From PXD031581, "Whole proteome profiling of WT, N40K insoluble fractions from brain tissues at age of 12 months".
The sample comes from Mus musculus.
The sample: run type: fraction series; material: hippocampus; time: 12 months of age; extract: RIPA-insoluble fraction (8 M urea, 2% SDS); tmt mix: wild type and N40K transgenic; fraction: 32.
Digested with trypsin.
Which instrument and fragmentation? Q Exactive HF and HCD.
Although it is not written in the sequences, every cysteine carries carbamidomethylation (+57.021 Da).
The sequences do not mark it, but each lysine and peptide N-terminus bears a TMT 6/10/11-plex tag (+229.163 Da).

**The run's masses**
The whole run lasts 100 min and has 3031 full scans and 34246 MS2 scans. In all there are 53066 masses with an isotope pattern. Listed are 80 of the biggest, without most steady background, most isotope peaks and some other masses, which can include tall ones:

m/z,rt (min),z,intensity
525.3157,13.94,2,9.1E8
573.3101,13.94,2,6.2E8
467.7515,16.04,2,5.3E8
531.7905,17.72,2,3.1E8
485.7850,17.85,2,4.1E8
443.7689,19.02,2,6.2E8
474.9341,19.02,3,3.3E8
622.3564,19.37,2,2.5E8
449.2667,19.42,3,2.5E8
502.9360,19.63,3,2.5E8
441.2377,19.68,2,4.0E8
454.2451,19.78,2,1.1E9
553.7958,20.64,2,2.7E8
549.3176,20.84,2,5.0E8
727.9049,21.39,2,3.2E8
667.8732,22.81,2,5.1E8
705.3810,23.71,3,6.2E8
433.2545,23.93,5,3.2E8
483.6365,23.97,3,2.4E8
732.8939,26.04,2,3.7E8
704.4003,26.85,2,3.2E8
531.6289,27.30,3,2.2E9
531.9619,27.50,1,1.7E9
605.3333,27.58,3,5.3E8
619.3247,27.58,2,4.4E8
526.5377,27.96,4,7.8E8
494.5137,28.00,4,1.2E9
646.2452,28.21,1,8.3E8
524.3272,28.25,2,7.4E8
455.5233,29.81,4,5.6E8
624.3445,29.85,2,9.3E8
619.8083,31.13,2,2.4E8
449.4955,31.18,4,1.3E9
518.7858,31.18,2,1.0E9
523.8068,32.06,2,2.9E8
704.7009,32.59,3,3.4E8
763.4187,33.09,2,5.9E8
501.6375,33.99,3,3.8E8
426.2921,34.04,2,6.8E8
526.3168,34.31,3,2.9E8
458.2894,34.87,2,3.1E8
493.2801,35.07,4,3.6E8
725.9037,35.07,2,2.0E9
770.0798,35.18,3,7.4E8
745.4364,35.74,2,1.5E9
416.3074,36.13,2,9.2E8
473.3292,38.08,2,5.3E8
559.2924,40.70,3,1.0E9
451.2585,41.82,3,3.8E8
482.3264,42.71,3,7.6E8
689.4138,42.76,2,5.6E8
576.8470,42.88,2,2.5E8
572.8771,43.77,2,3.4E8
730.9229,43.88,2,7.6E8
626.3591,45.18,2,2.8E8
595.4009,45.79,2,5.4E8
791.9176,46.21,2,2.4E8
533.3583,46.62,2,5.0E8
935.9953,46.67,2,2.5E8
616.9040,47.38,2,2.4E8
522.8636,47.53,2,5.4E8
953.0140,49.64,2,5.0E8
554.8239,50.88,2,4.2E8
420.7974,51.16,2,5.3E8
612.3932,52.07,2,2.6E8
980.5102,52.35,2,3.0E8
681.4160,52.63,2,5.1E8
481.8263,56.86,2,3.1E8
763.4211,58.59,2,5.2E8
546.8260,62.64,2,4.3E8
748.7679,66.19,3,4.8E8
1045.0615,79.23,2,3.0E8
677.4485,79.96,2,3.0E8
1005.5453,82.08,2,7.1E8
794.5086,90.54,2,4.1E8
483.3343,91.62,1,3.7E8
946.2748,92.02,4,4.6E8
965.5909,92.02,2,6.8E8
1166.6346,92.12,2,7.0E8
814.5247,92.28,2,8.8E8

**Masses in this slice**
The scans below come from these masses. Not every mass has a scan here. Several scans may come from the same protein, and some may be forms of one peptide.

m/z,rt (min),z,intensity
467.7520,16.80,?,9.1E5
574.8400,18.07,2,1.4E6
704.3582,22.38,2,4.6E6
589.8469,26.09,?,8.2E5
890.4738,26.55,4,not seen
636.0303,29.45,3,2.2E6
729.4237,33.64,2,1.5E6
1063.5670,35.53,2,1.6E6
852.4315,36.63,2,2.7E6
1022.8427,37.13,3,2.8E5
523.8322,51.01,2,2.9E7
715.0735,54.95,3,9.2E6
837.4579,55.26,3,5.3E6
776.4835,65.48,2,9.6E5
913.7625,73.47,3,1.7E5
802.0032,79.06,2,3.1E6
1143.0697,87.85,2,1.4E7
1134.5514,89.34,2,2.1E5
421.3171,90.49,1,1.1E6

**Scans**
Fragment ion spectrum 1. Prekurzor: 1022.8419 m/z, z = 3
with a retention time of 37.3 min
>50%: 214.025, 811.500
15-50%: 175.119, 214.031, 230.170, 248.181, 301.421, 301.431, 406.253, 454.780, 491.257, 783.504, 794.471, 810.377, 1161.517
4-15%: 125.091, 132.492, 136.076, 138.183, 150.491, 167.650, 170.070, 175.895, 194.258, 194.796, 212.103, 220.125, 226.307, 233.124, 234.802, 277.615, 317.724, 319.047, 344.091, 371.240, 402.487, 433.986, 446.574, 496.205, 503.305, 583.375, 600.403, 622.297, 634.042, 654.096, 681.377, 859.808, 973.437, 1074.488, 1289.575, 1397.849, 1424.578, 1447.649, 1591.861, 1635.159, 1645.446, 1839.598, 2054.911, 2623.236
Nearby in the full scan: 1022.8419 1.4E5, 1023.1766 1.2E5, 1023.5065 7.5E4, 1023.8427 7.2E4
ID: RTLPNPPPEEASTGTQSTYSTMGTASR (99%)
Protein: Protein piccolo (Pclo, Q9QYX7)
Assignments:
- y1, 175.119
- y5, 491.257
- y6, 622.297
- y8, 810.377
- y9, 973.437
- y10, 1074.488
- y11, 1161.517
- y12, 1289.575
- y14, 1447.649
- b3, 600.403
- b5, 811.500
- b5^2, 406.253
- b6^2, 454.780
- b7^2, 503.305
- b3-NH3, 583.375
- b5-NH3, 794.471
- a5, 783.504
- imm. Y, 136.076
- tag ion, 230.170

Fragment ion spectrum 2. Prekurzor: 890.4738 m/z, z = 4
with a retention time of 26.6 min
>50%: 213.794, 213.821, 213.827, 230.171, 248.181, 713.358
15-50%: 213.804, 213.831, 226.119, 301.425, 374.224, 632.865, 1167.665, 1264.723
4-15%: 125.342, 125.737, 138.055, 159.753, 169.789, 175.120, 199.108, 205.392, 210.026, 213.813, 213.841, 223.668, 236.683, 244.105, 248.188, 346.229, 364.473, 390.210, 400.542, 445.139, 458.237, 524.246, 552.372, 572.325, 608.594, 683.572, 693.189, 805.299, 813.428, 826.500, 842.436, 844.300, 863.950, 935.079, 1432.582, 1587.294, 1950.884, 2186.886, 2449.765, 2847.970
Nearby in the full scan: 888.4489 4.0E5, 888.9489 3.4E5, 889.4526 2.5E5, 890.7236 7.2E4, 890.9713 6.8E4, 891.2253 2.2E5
ID: GSPTPSGTRPTTGQATPQSQQPPKPPEQSR (90%)
Protein: Protein piccolo (Pclo, Q9QYX7)
Assignments:
- y1, 175.120
- y3, 390.210
- y6, 713.358
- y8, 1167.665
- y9, 1264.723
- y9^2, 632.865
- b2, 374.224
- b4, 572.325
- b7, 813.428
- b16^2, 863.950
- a2, 346.229
- internal PPK, 552.372
- tag ion, 230.171

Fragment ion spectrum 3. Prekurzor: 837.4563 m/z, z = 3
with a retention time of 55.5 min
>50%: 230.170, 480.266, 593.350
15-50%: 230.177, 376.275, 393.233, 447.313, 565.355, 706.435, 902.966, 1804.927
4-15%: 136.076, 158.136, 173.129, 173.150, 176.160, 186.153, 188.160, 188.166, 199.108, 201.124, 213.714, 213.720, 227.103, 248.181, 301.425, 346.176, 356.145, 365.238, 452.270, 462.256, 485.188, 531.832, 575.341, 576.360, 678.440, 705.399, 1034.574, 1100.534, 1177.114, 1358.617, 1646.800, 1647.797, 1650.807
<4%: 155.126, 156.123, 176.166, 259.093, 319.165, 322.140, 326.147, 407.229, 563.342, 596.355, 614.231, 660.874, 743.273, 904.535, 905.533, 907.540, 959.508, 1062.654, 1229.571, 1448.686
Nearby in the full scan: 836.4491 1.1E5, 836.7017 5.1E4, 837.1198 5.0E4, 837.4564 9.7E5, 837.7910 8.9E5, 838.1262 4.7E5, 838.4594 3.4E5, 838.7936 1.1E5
ID: YSLIPEEEEEKEEAK (99%)
Protein: Zinc finger CCHC domain-containing protein 17 (Zcchc17, Q9ESX4)
Assignments:
- y1, 376.275
- y2, 447.313
- y3, 576.360
- y4, 705.399
- y5, 1062.654
- y5^2, 531.832
- y6^2, 596.355
- y7^2, 660.874
- y11, 1804.927
- y11^2, 902.966
- y12^2, 959.508
- b1, 393.233
- b2, 480.266
- b3, 593.350
- b4, 706.435
- b2-H2O, 462.256
- b3-H2O, 575.341
- a1, 365.238
- a2, 452.270
- a3, 565.355
- a4, 678.440
- internal SL-CO, 173.129
- internal PE-CO, 199.108
- internal SL, 201.124
- internal PE, 227.103
- internal EE, 259.093
- internal PEE, 356.145
- internal PEEE, 485.188
- internal PEEEE, 614.231
- internal PEEEEE, 743.273
- imm. Y, 136.076
- tag ion, 230.170

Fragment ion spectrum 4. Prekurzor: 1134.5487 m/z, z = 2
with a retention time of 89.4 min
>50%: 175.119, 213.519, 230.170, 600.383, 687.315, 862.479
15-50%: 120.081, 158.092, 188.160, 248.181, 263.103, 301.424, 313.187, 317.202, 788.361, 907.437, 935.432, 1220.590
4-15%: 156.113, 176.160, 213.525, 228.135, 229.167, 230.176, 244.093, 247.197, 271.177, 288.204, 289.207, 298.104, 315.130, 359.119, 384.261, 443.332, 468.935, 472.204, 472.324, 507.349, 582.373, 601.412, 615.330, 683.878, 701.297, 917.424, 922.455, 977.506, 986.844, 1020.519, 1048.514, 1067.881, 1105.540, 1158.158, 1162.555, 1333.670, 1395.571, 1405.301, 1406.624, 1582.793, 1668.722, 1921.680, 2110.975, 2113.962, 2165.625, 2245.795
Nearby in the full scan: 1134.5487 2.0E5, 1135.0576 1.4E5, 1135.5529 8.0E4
ID: STN(-nh3)GDTFLGGEDFDQALLR (70%)
Protein: Stress-70 protein, mitochondrial (Hspa9, P38647), if the peptide is right
Assignments:
- y1, 175.119
- y2, 288.204
- y4, 472.324
- y5, 600.383
- y7, 862.479
- y8, 977.506
- y11, 1220.590
- y12, 1333.670
- b1, 317.202
- b5, 687.315
- b6, 788.361
- b7, 935.432
- b8, 1048.514
- b9, 1105.540
- b10, 1162.555
- b12, 1406.624
- b14, 1668.722
- y1-NH3, 158.092
- y2-NH3, 271.177
- y3-NH3, 384.261
- b7-H2O, 917.424
- a1, 289.207
- a7, 907.437
- a8, 1020.519
- internal LGG, 228.135
- internal DQ, 244.093
- internal DF, 263.103
- internal QAL, 313.187
- internal DQA, 315.130
- internal GGED, 359.119
- imm. F, 120.081
- tag ion, 230.170

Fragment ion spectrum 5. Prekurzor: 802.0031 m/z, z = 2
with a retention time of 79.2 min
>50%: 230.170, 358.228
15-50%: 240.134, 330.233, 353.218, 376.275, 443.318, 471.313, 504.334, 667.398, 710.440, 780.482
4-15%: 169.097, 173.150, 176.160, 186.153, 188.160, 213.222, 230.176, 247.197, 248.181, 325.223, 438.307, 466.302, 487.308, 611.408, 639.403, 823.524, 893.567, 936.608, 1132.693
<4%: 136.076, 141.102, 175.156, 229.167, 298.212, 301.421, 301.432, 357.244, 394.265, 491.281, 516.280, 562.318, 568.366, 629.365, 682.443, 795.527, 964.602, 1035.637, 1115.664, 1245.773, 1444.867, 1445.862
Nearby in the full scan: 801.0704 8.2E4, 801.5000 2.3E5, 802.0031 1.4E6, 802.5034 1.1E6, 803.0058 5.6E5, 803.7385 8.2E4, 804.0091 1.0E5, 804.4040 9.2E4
ID: QLPAAILYQK (99%)
Protein: Protein piccolo (Pclo, Q9QYX7)
Assignments:
- y1, 376.275
- y2, 504.334
- y3, 667.398
- y4, 780.482
- y5, 893.567
- y6, 964.602
- y7, 1035.637
- y8, 1132.693
- y9, 1245.773
- b1, 358.228
- b2, 471.313
- b3, 568.366
- b4, 639.403
- b5, 710.440
- b6, 823.524
- b7, 936.608
- y2-NH3, 487.308
- y8-NH3, 1115.664
- a1, 330.233
- a2, 443.318
- a4, 611.408
- a5, 682.443
- a6, 795.527
- internal PA-CO, 141.102
- internal PA, 169.097
- internal PAA, 240.134
- internal AIL, 298.212
- internal LPAA, 353.218
- internal PAAIL, 466.302
- internal PAAILY, 629.365
- imm. Y, 136.076
- tag ion, 230.170

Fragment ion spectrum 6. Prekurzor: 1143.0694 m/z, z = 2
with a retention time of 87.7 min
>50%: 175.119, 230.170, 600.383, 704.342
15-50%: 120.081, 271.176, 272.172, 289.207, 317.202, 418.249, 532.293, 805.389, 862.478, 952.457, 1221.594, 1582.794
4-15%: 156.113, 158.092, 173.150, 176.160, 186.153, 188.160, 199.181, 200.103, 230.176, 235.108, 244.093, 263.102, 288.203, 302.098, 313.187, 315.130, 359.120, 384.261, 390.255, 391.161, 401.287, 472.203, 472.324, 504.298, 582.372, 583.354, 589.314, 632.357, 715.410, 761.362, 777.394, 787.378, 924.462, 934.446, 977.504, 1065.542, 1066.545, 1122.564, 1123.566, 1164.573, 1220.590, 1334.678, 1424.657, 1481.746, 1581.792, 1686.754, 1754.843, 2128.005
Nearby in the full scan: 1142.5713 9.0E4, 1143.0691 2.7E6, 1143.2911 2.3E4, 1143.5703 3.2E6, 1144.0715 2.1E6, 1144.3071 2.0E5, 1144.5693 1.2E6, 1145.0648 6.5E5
ID: STNGDTFLGGEDFDQALLR (99%)
Protein: Stress-70 protein, mitochondrial (Hspa9, P38647)
Assignments:
- y1, 175.119
- y2, 288.203
- y3, 401.287
- y4, 472.324
- y5, 600.383
- y6, 715.410
- y7, 862.478
- y8, 977.504
- y11, 1220.590
- y14, 1581.792
- y17^2, 934.446
- b1, 317.202
- b2, 418.249
- b3, 532.293
- b4, 589.314
- b5, 704.342
- b6, 805.389
- b7, 952.457
- b8, 1065.542
- b9, 1122.564
- y1-NH3, 158.092
- y2-NH3, 271.176
- y3-NH3, 384.261
- y5-NH3, 583.354
- b6-H2O, 787.378
- a1, 289.207
- a2, 390.255
- a3, 504.298
- a6, 777.394
- a7, 924.462
- internal QA, 200.103
- internal DF-CO, 235.108
- internal DQ, 244.093
- internal DF, 263.102
- internal GED, 302.098
- internal QAL, 313.187
- internal DQA, 315.130
- internal GGED, 359.120
- internal FDQ, 391.161
- imm. F, 120.081
- tag ion, 230.170
- b8+i, 1066.545
- b9+i, 1123.566

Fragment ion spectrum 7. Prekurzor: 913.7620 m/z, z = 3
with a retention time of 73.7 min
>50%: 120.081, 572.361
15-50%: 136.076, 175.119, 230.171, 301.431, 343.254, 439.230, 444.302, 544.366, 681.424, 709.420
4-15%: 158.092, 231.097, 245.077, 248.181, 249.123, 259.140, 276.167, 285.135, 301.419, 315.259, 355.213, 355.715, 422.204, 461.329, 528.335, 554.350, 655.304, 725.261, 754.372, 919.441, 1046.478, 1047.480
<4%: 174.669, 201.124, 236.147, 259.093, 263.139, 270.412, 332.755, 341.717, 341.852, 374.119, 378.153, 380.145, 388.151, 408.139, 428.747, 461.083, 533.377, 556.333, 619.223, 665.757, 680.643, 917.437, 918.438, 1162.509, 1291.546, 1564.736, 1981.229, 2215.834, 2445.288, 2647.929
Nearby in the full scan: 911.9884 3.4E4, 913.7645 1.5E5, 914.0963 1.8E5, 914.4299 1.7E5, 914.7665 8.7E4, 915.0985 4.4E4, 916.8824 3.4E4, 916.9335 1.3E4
ID: ITQHFSTEEFEDEYVTDYTR (99%)
Protein: Protein piccolo (Pclo, Q9QYX7)
Assignments:
- y1, 175.119
- y2, 276.167
- y3, 439.230
- y5, 655.304
- y6, 754.372
- y7, 917.437
- y8, 1046.478
- b1, 343.254
- b2, 444.302
- b3, 572.361
- b4, 709.420
- b4^2, 355.213
- b5^2, 428.747
- y1-NH3, 158.092
- y2-NH3, 259.140
- y3-NH3, 422.204
- b3-H2O, 554.350
- a1, 315.259
- a3, 544.366
- a4, 681.424
- internal VT, 201.124
- internal TE, 231.097
- internal ED, 245.077
- internal EE, 259.093
- internal YV, 263.139
- internal HF, 285.135
- internal EDE, 374.119
- internal TDY, 380.145
- internal DEY, 408.139
- imm. F, 120.081
- imm. Y, 136.076
- tag ion, 230.171
- y7+i, 918.438

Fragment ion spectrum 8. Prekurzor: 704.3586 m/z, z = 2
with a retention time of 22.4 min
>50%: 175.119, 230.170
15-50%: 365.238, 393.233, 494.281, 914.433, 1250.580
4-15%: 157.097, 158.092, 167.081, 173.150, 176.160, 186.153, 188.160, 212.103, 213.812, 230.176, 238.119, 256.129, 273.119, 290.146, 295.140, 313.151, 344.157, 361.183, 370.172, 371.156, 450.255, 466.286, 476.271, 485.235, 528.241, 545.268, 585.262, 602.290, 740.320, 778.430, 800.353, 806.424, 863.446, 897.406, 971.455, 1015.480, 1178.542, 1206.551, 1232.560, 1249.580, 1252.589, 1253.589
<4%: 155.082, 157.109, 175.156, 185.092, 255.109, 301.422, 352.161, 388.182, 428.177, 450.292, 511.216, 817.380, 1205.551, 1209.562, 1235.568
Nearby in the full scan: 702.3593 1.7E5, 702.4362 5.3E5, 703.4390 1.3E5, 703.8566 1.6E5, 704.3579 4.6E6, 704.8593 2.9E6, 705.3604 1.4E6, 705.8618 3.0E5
ID: YTPNTGPSADR (99%)
Protein: MAM domain-containing glycosylphosphatidylinositol anchor protein 2 (Mdga2, P60755)
Assignments:
- y1, 175.119
- y2, 290.146
- y3, 361.183
- y5, 545.268
- y6, 602.290
- y8, 817.380
- y9, 914.433
- y10, 1015.480
- b1, 393.233
- b2, 494.281
- b5, 806.424
- b6, 863.446
- y1-H2O, 157.109
- y1-NH3, 158.092
- y2-NH3, 273.119
- y3-NH3, 344.157
- y5-NH3, 528.241
- y6-NH3, 585.262
- y8-NH3, 800.353
- y9-NH3, 897.406
- b2-H2O, 476.271
- a1, 365.238
- a2, 466.286
- a5, 778.430
- internal GP, 155.082
- internal PS-CO, 157.097
- internal PS-H2O, 167.081
- internal PS, 185.092
- internal PN, 212.103
- internal TGP-H2O, 238.119
- internal TGP, 256.129
- internal TPN-H2O, 295.140
- internal TPN, 313.151
- internal PNTG, 370.172
- internal PSAD, 371.156
- tag ion, 230.170

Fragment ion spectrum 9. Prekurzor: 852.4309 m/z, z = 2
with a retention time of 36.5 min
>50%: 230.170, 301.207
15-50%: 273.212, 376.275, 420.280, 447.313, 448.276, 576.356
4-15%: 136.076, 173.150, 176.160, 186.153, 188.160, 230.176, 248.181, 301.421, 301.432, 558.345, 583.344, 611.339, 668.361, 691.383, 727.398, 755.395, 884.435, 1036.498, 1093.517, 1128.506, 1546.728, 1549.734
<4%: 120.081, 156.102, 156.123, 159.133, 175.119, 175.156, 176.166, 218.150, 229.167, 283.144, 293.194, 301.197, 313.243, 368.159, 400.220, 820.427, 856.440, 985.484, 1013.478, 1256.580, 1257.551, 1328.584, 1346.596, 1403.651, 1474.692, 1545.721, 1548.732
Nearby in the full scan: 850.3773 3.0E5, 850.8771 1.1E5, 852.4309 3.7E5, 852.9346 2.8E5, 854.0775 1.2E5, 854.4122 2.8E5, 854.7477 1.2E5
ID: AFYGSEEDEAK (99%)
Protein: AP-3 complex subunit beta-2 (Ap3b2, Q9JME5)
Assignments:
- y1, 376.275
- y2, 447.313
- y3, 576.356
- y4, 691.383
- y5, 820.427
- y7, 1036.498
- y8, 1093.517
- y9, 1256.580
- y10, 1403.651
- b1, 301.207
- b2, 448.276
- b3, 611.339
- b4, 668.361
- b5, 755.395
- b6, 884.435
- b7, 1013.478
- b8, 1128.506
- b9, 1257.551
- b10, 1328.584
- y3-H2O, 558.345
- a1, 273.212
- a2, 420.280
- a3, 583.344
- a5, 727.398
- a6, 856.440
- a7, 985.484
- internal FYG, 368.159
- imm. F, 120.081
- imm. Y, 136.076
- tag ion, 230.170

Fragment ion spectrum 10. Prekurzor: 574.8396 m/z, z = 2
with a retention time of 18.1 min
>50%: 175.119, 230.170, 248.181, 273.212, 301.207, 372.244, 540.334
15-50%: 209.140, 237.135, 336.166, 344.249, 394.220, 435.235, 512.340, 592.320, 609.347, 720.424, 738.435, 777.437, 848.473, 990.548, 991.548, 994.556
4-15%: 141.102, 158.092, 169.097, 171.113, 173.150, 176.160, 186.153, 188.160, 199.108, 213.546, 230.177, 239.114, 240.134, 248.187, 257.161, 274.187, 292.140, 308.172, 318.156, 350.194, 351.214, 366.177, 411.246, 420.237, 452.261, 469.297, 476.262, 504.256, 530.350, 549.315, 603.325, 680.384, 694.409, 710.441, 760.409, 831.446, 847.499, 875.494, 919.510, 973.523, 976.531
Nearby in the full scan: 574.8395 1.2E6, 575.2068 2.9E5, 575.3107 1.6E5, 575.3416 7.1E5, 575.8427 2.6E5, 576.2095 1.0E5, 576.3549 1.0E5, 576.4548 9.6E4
ID: AAPAPTHVR (99%)
Protein: Neurosecretory protein VGF (Vgf, Q0VGU4)
Assignments:
- y1, 175.119
- y2, 274.187
- y3, 411.246
- y5, 609.347
- y6, 680.384
- y7, 777.437
- y8, 848.473
- b1, 301.207
- b2, 372.244
- b3, 469.297
- b4, 540.334
- b6, 738.435
- b7, 875.494
- y1-NH3, 158.092
- y2-NH3, 257.161
- y3-NH3, 394.220
- y5-NH3, 592.320
- y7-NH3, 760.409
- y8-NH3, 831.446
- b6-H2O, 720.424
- a1, 273.212
- a2, 344.249
- a4, 512.340
- a6, 710.441
- a7, 847.499
- internal AP-CO, 141.102
- internal AP, 169.097
- internal PT-CO, 171.113
- internal PT, 199.108
- internal HV-CO, 209.140
- internal HV, 237.135
- internal TH, 239.114
- internal APA, 240.134
- internal PTH-H2O, 318.156
- internal PTH, 336.166
- internal PTHV, 435.235
- internal PAPTH, 504.256
- internal PAPTHV, 603.325
- tag ion, 230.170

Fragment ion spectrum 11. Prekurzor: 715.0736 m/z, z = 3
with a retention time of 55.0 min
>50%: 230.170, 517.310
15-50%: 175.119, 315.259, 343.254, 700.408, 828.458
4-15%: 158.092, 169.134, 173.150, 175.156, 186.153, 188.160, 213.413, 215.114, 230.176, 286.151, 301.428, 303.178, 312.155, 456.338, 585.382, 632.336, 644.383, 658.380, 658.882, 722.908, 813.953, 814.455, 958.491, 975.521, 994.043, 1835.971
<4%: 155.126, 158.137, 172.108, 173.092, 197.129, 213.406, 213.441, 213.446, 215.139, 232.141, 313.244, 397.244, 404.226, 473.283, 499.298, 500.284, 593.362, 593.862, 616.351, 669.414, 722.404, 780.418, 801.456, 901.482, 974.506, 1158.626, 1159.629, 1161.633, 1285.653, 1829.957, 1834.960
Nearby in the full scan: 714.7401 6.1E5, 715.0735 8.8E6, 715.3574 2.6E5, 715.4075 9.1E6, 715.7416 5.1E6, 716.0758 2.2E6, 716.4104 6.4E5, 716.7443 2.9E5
ID: IIEDEEKPVDLTAGR (99%)
Protein: Protein piccolo (Pclo, Q9QYX7)
Assignments:
- y1, 175.119
- y2, 232.141
- y3, 303.178
- y4, 404.226
- y5, 517.310
- y6, 632.336
- y8, 828.458
- y9^2, 593.362
- y11^2, 722.404
- b1, 343.254
- b2, 456.338
- b3, 585.382
- b4, 700.408
- b6, 958.491
- b7^2, 658.380
- b10^2, 813.953
- y1-NH3, 158.092
- y2-NH3, 215.114
- y3-NH3, 286.151
- y5-H2O, 499.298
- y5-NH3, 500.284
- a1, 315.259
- internal PV-CO, 169.134
- internal TA, 173.092
- internal PV, 197.129
- internal LT, 215.139
- internal PVD, 312.155
- internal EEK, 616.351
- internal KPVD, 669.414
- tag ion, 230.170
- y9^2+i, 593.862
- b7^2+i, 658.882
- b10^2+i, 814.455

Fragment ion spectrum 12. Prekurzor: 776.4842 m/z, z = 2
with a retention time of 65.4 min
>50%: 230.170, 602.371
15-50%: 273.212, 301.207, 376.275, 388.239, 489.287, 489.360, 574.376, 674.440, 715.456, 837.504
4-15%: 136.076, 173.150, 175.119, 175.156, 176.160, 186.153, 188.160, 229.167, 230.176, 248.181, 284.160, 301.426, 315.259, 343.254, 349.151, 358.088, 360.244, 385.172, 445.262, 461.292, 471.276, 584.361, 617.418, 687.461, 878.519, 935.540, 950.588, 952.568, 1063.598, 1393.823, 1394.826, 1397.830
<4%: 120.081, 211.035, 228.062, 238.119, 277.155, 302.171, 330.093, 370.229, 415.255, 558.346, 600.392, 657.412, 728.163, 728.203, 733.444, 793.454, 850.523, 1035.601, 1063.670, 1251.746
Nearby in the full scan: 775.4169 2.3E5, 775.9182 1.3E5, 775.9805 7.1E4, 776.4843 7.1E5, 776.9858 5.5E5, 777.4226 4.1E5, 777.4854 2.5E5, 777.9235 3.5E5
ID: ASTLLYGQLK (99%)
Protein: DnaJ homolog subfamily C member 10 (Dnajc10, Q9DC23)
Assignments:
- y1, 376.275
- y2, 489.360
- y3, 617.418
- y4, 674.440
- y5, 837.504
- y6, 950.588
- y7, 1063.670
- y9, 1251.746
- b1, 301.207
- b2, 388.239
- b3, 489.287
- b4, 602.371
- b5, 715.456
- b6, 878.519
- b7, 935.540
- b8, 1063.598
- y3-NH3, 600.392
- y4-NH3, 657.412
- b2-H2O, 370.229
- b3-H2O, 471.276
- b4-H2O, 584.361
- a1, 273.212
- a2, 360.244
- a3, 461.292
- a4, 574.376
- a5, 687.461
- a6, 850.523
- a8, 1035.601
- internal LY, 277.155
- internal STL-H2O, 284.160
- internal STL, 302.171
- internal YGQ, 349.151
- internal STLL, 415.255
- imm. Y, 136.076
- tag ion, 230.170

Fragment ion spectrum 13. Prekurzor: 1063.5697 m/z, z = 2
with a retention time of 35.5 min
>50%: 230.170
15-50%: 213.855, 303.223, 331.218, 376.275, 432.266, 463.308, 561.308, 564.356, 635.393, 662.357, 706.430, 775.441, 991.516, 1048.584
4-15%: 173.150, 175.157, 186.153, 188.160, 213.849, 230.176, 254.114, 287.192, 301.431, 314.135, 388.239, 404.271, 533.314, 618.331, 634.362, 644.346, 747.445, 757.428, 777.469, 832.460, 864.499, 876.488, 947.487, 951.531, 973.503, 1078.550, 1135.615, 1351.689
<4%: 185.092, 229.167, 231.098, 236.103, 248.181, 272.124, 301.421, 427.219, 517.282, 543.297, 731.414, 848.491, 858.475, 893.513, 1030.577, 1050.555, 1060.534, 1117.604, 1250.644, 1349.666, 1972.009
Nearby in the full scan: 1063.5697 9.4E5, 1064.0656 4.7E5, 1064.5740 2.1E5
ID: TTETLTDSPSSAAATSK (99%)
Protein: Protein piccolo (Pclo, Q9QYX7)
Assignments:
- y1, 376.275
- y2, 463.308
- y3, 564.356
- y4, 635.393
- y5, 706.430
- y6, 777.469
- y7, 864.499
- y8, 951.531
- y9, 1048.584
- y10, 1135.615
- y11, 1250.644
- y12, 1351.689
- b1, 331.218
- b2, 432.266
- b3, 561.308
- b4, 662.357
- b5, 775.441
- b6, 876.488
- b7, 991.516
- b8, 1078.550
- b11, 1349.666
- y9-H2O, 1030.577
- y10-H2O, 1117.604
- b3-H2O, 543.297
- b4-H2O, 644.346
- b5-H2O, 757.428
- b6-H2O, 858.475
- b7-H2O, 973.503
- b8-H2O, 1060.534
- a1, 303.223
- a2, 404.271
- a3, 533.314
- a4, 634.362
- a5, 747.445
- a6, 848.491
- a8, 1050.555
- internal SP, 185.092
- internal TE, 231.098
- internal SPS-H2O, 254.114
- internal SPS, 272.124
- tag ion, 230.170

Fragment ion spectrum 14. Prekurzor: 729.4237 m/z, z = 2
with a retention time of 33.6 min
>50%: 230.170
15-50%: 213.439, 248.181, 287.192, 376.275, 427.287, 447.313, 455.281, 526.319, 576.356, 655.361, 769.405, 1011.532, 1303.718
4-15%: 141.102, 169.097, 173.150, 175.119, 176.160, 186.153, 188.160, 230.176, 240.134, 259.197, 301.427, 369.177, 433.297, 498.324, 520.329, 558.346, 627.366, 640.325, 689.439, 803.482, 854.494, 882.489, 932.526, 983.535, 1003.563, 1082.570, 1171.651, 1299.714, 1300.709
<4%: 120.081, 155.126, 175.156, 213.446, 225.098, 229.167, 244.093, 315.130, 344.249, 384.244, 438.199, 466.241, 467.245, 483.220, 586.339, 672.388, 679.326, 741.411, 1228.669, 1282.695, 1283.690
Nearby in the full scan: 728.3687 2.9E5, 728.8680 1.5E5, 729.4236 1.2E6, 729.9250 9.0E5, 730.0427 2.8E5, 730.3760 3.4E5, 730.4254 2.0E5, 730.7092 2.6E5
ID: GPAAENLEAK (99%)
Protein: Protein piccolo (Pclo, Q9QYX7)
Assignments:
- y1, 376.275
- y2, 447.313
- y3, 576.356
- y4, 689.439
- y5, 803.482
- y6, 932.526
- y7, 1003.563
- y9, 1171.651
- b1, 287.192
- b2, 384.244
- b3, 455.281
- b4, 526.319
- b5, 655.361
- b6, 769.405
- b7, 882.489
- b8, 1011.532
- b9, 1082.570
- y3-H2O, 558.346
- a1, 259.197
- a3, 427.287
- a4, 498.324
- a5, 627.366
- a6, 741.411
- a7, 854.494
- a8, 983.535
- internal PA-CO, 141.102
- internal PA, 169.097
- internal PAA, 240.134
- internal EN, 244.093
- internal AEN, 315.130
- internal PAAE, 369.177
- internal PAAEN, 483.220
- tag ion, 230.170

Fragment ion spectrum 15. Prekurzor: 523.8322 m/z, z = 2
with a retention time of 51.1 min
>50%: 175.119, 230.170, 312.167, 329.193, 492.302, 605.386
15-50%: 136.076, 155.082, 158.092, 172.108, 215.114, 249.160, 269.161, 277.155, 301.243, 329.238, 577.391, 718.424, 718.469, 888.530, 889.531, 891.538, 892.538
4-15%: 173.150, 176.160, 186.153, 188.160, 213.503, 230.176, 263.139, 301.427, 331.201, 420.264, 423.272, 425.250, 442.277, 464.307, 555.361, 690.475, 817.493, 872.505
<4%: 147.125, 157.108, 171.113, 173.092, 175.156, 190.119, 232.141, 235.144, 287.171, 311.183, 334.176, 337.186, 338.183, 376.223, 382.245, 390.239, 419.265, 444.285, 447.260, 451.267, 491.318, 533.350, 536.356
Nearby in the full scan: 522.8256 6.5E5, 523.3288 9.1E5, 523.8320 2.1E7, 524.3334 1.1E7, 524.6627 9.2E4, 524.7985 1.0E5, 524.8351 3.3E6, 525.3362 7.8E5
ID: VYLLPGR (99%)
Protein: Protein piccolo (Pclo, Q9QYX7)
Assignments:
- y1, 175.119
- y2, 232.141
- y3, 329.193
- y4, 442.277
- y5, 555.361
- y6, 718.424
- b1, 329.238
- b2, 492.302
- b3, 605.386
- b4, 718.469
- y1-H2O, 157.108
- y1-NH3, 158.092
- y2-NH3, 215.114
- y3-H2O, 311.183
- y3-NH3, 312.167
- y4-NH3, 425.250
- a1, 301.243
- a2, 464.307
- a3, 577.391
- a4, 690.475
- internal PG, 155.082
- internal YL-CO, 249.160
- internal YL, 277.155
- internal YLL, 390.239
- imm. Y, 136.076
- tag ion, 230.170

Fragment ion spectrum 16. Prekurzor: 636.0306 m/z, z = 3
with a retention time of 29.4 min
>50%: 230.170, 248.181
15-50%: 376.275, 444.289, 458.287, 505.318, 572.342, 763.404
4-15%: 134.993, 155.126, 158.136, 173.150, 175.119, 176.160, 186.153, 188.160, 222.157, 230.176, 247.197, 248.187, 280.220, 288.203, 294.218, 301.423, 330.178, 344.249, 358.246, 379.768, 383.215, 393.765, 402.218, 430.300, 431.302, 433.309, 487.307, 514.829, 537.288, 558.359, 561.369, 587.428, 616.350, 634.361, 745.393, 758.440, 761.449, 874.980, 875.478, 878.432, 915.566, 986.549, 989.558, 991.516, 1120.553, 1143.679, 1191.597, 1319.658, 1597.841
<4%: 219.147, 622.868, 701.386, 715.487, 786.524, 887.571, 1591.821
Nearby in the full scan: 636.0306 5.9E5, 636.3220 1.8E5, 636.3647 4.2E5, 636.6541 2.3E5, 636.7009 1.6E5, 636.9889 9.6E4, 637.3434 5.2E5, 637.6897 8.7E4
ID: KQAELDEEEK (99%)
Protein: Protein piccolo (Pclo, Q9QYX7) (or a close relative)
Assignments:
- y1, 376.275
- y2, 505.318
- y3, 634.361
- y4, 763.404
- y5, 878.432
- y6, 991.516
- y7, 1120.553
- y8, 1191.597
- y9, 1319.658
- b1, 587.428
- b1^2, 294.218
- b2, 715.487
- b2^2, 358.246
- b3, 786.524
- b3^2, 393.765
- b4, 915.566
- b4^2, 458.287
- b5^2, 514.829
- b6, 1143.679
- b6^2, 572.342
- b8^2, 701.386
- y2-H2O, 487.307
- y3-H2O, 616.350
- y4-H2O, 745.393
- a4, 887.571
- tag ion, 230.170

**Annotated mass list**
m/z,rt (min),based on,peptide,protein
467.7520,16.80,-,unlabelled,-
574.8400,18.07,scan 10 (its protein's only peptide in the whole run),AAPAPTHVR,Vgf (rests on one peptide)
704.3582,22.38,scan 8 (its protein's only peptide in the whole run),YTPNTGPSADR,Mdga2 (rests on one peptide)
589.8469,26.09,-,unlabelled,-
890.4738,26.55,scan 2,GSPTPSGTRPTTGQATPQSQQPPKPPEQSR,Pclo
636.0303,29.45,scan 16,KQAELDEEEK,Pclo (or a close relative)
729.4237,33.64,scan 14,GPAAENLEAK,Pclo
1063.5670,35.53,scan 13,TTETLTDSPSSAAATSK,Pclo
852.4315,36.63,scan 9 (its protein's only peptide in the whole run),AFYGSEEDEAK,Ap3b2 (rests on one peptide)
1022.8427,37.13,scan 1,RTLPNPPPEEASTGTQSTYSTMGTASR,Pclo
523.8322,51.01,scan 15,VYLLPGR,Pclo
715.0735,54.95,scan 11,IIEDEEKPVDLTAGR,Pclo
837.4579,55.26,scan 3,YSLIPEEEEEKEEAK,Zcchc17
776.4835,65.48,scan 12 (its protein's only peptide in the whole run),ASTLLYGQLK,Dnajc10 (rests on one peptide)
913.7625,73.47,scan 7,ITQHFSTEEFEDEYVTDYTR,Pclo
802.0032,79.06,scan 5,QLPAAILYQK,Pclo
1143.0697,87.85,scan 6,STNGDTFLGGEDFDQALLR,Hspa9
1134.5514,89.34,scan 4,STN(-nh3)GDTFLGGEDFDQALLR (uncertain),"Hspa9, if the peptide is right"
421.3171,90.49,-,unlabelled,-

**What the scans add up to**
- Scans 1, 2, 5, 7, 11, 13, 14, 15 and 16: 9 peptides of Protein piccolo (Pclo, Q9QYX7). These scans cover residues 702-718, 812-841, 940-949, 2067-2086, 2851-2865, 3650-3676, 3711-3720, 4106-4115 and 4662-4668 of its 5068 residues. 1 of the peptides could also come from a close relative.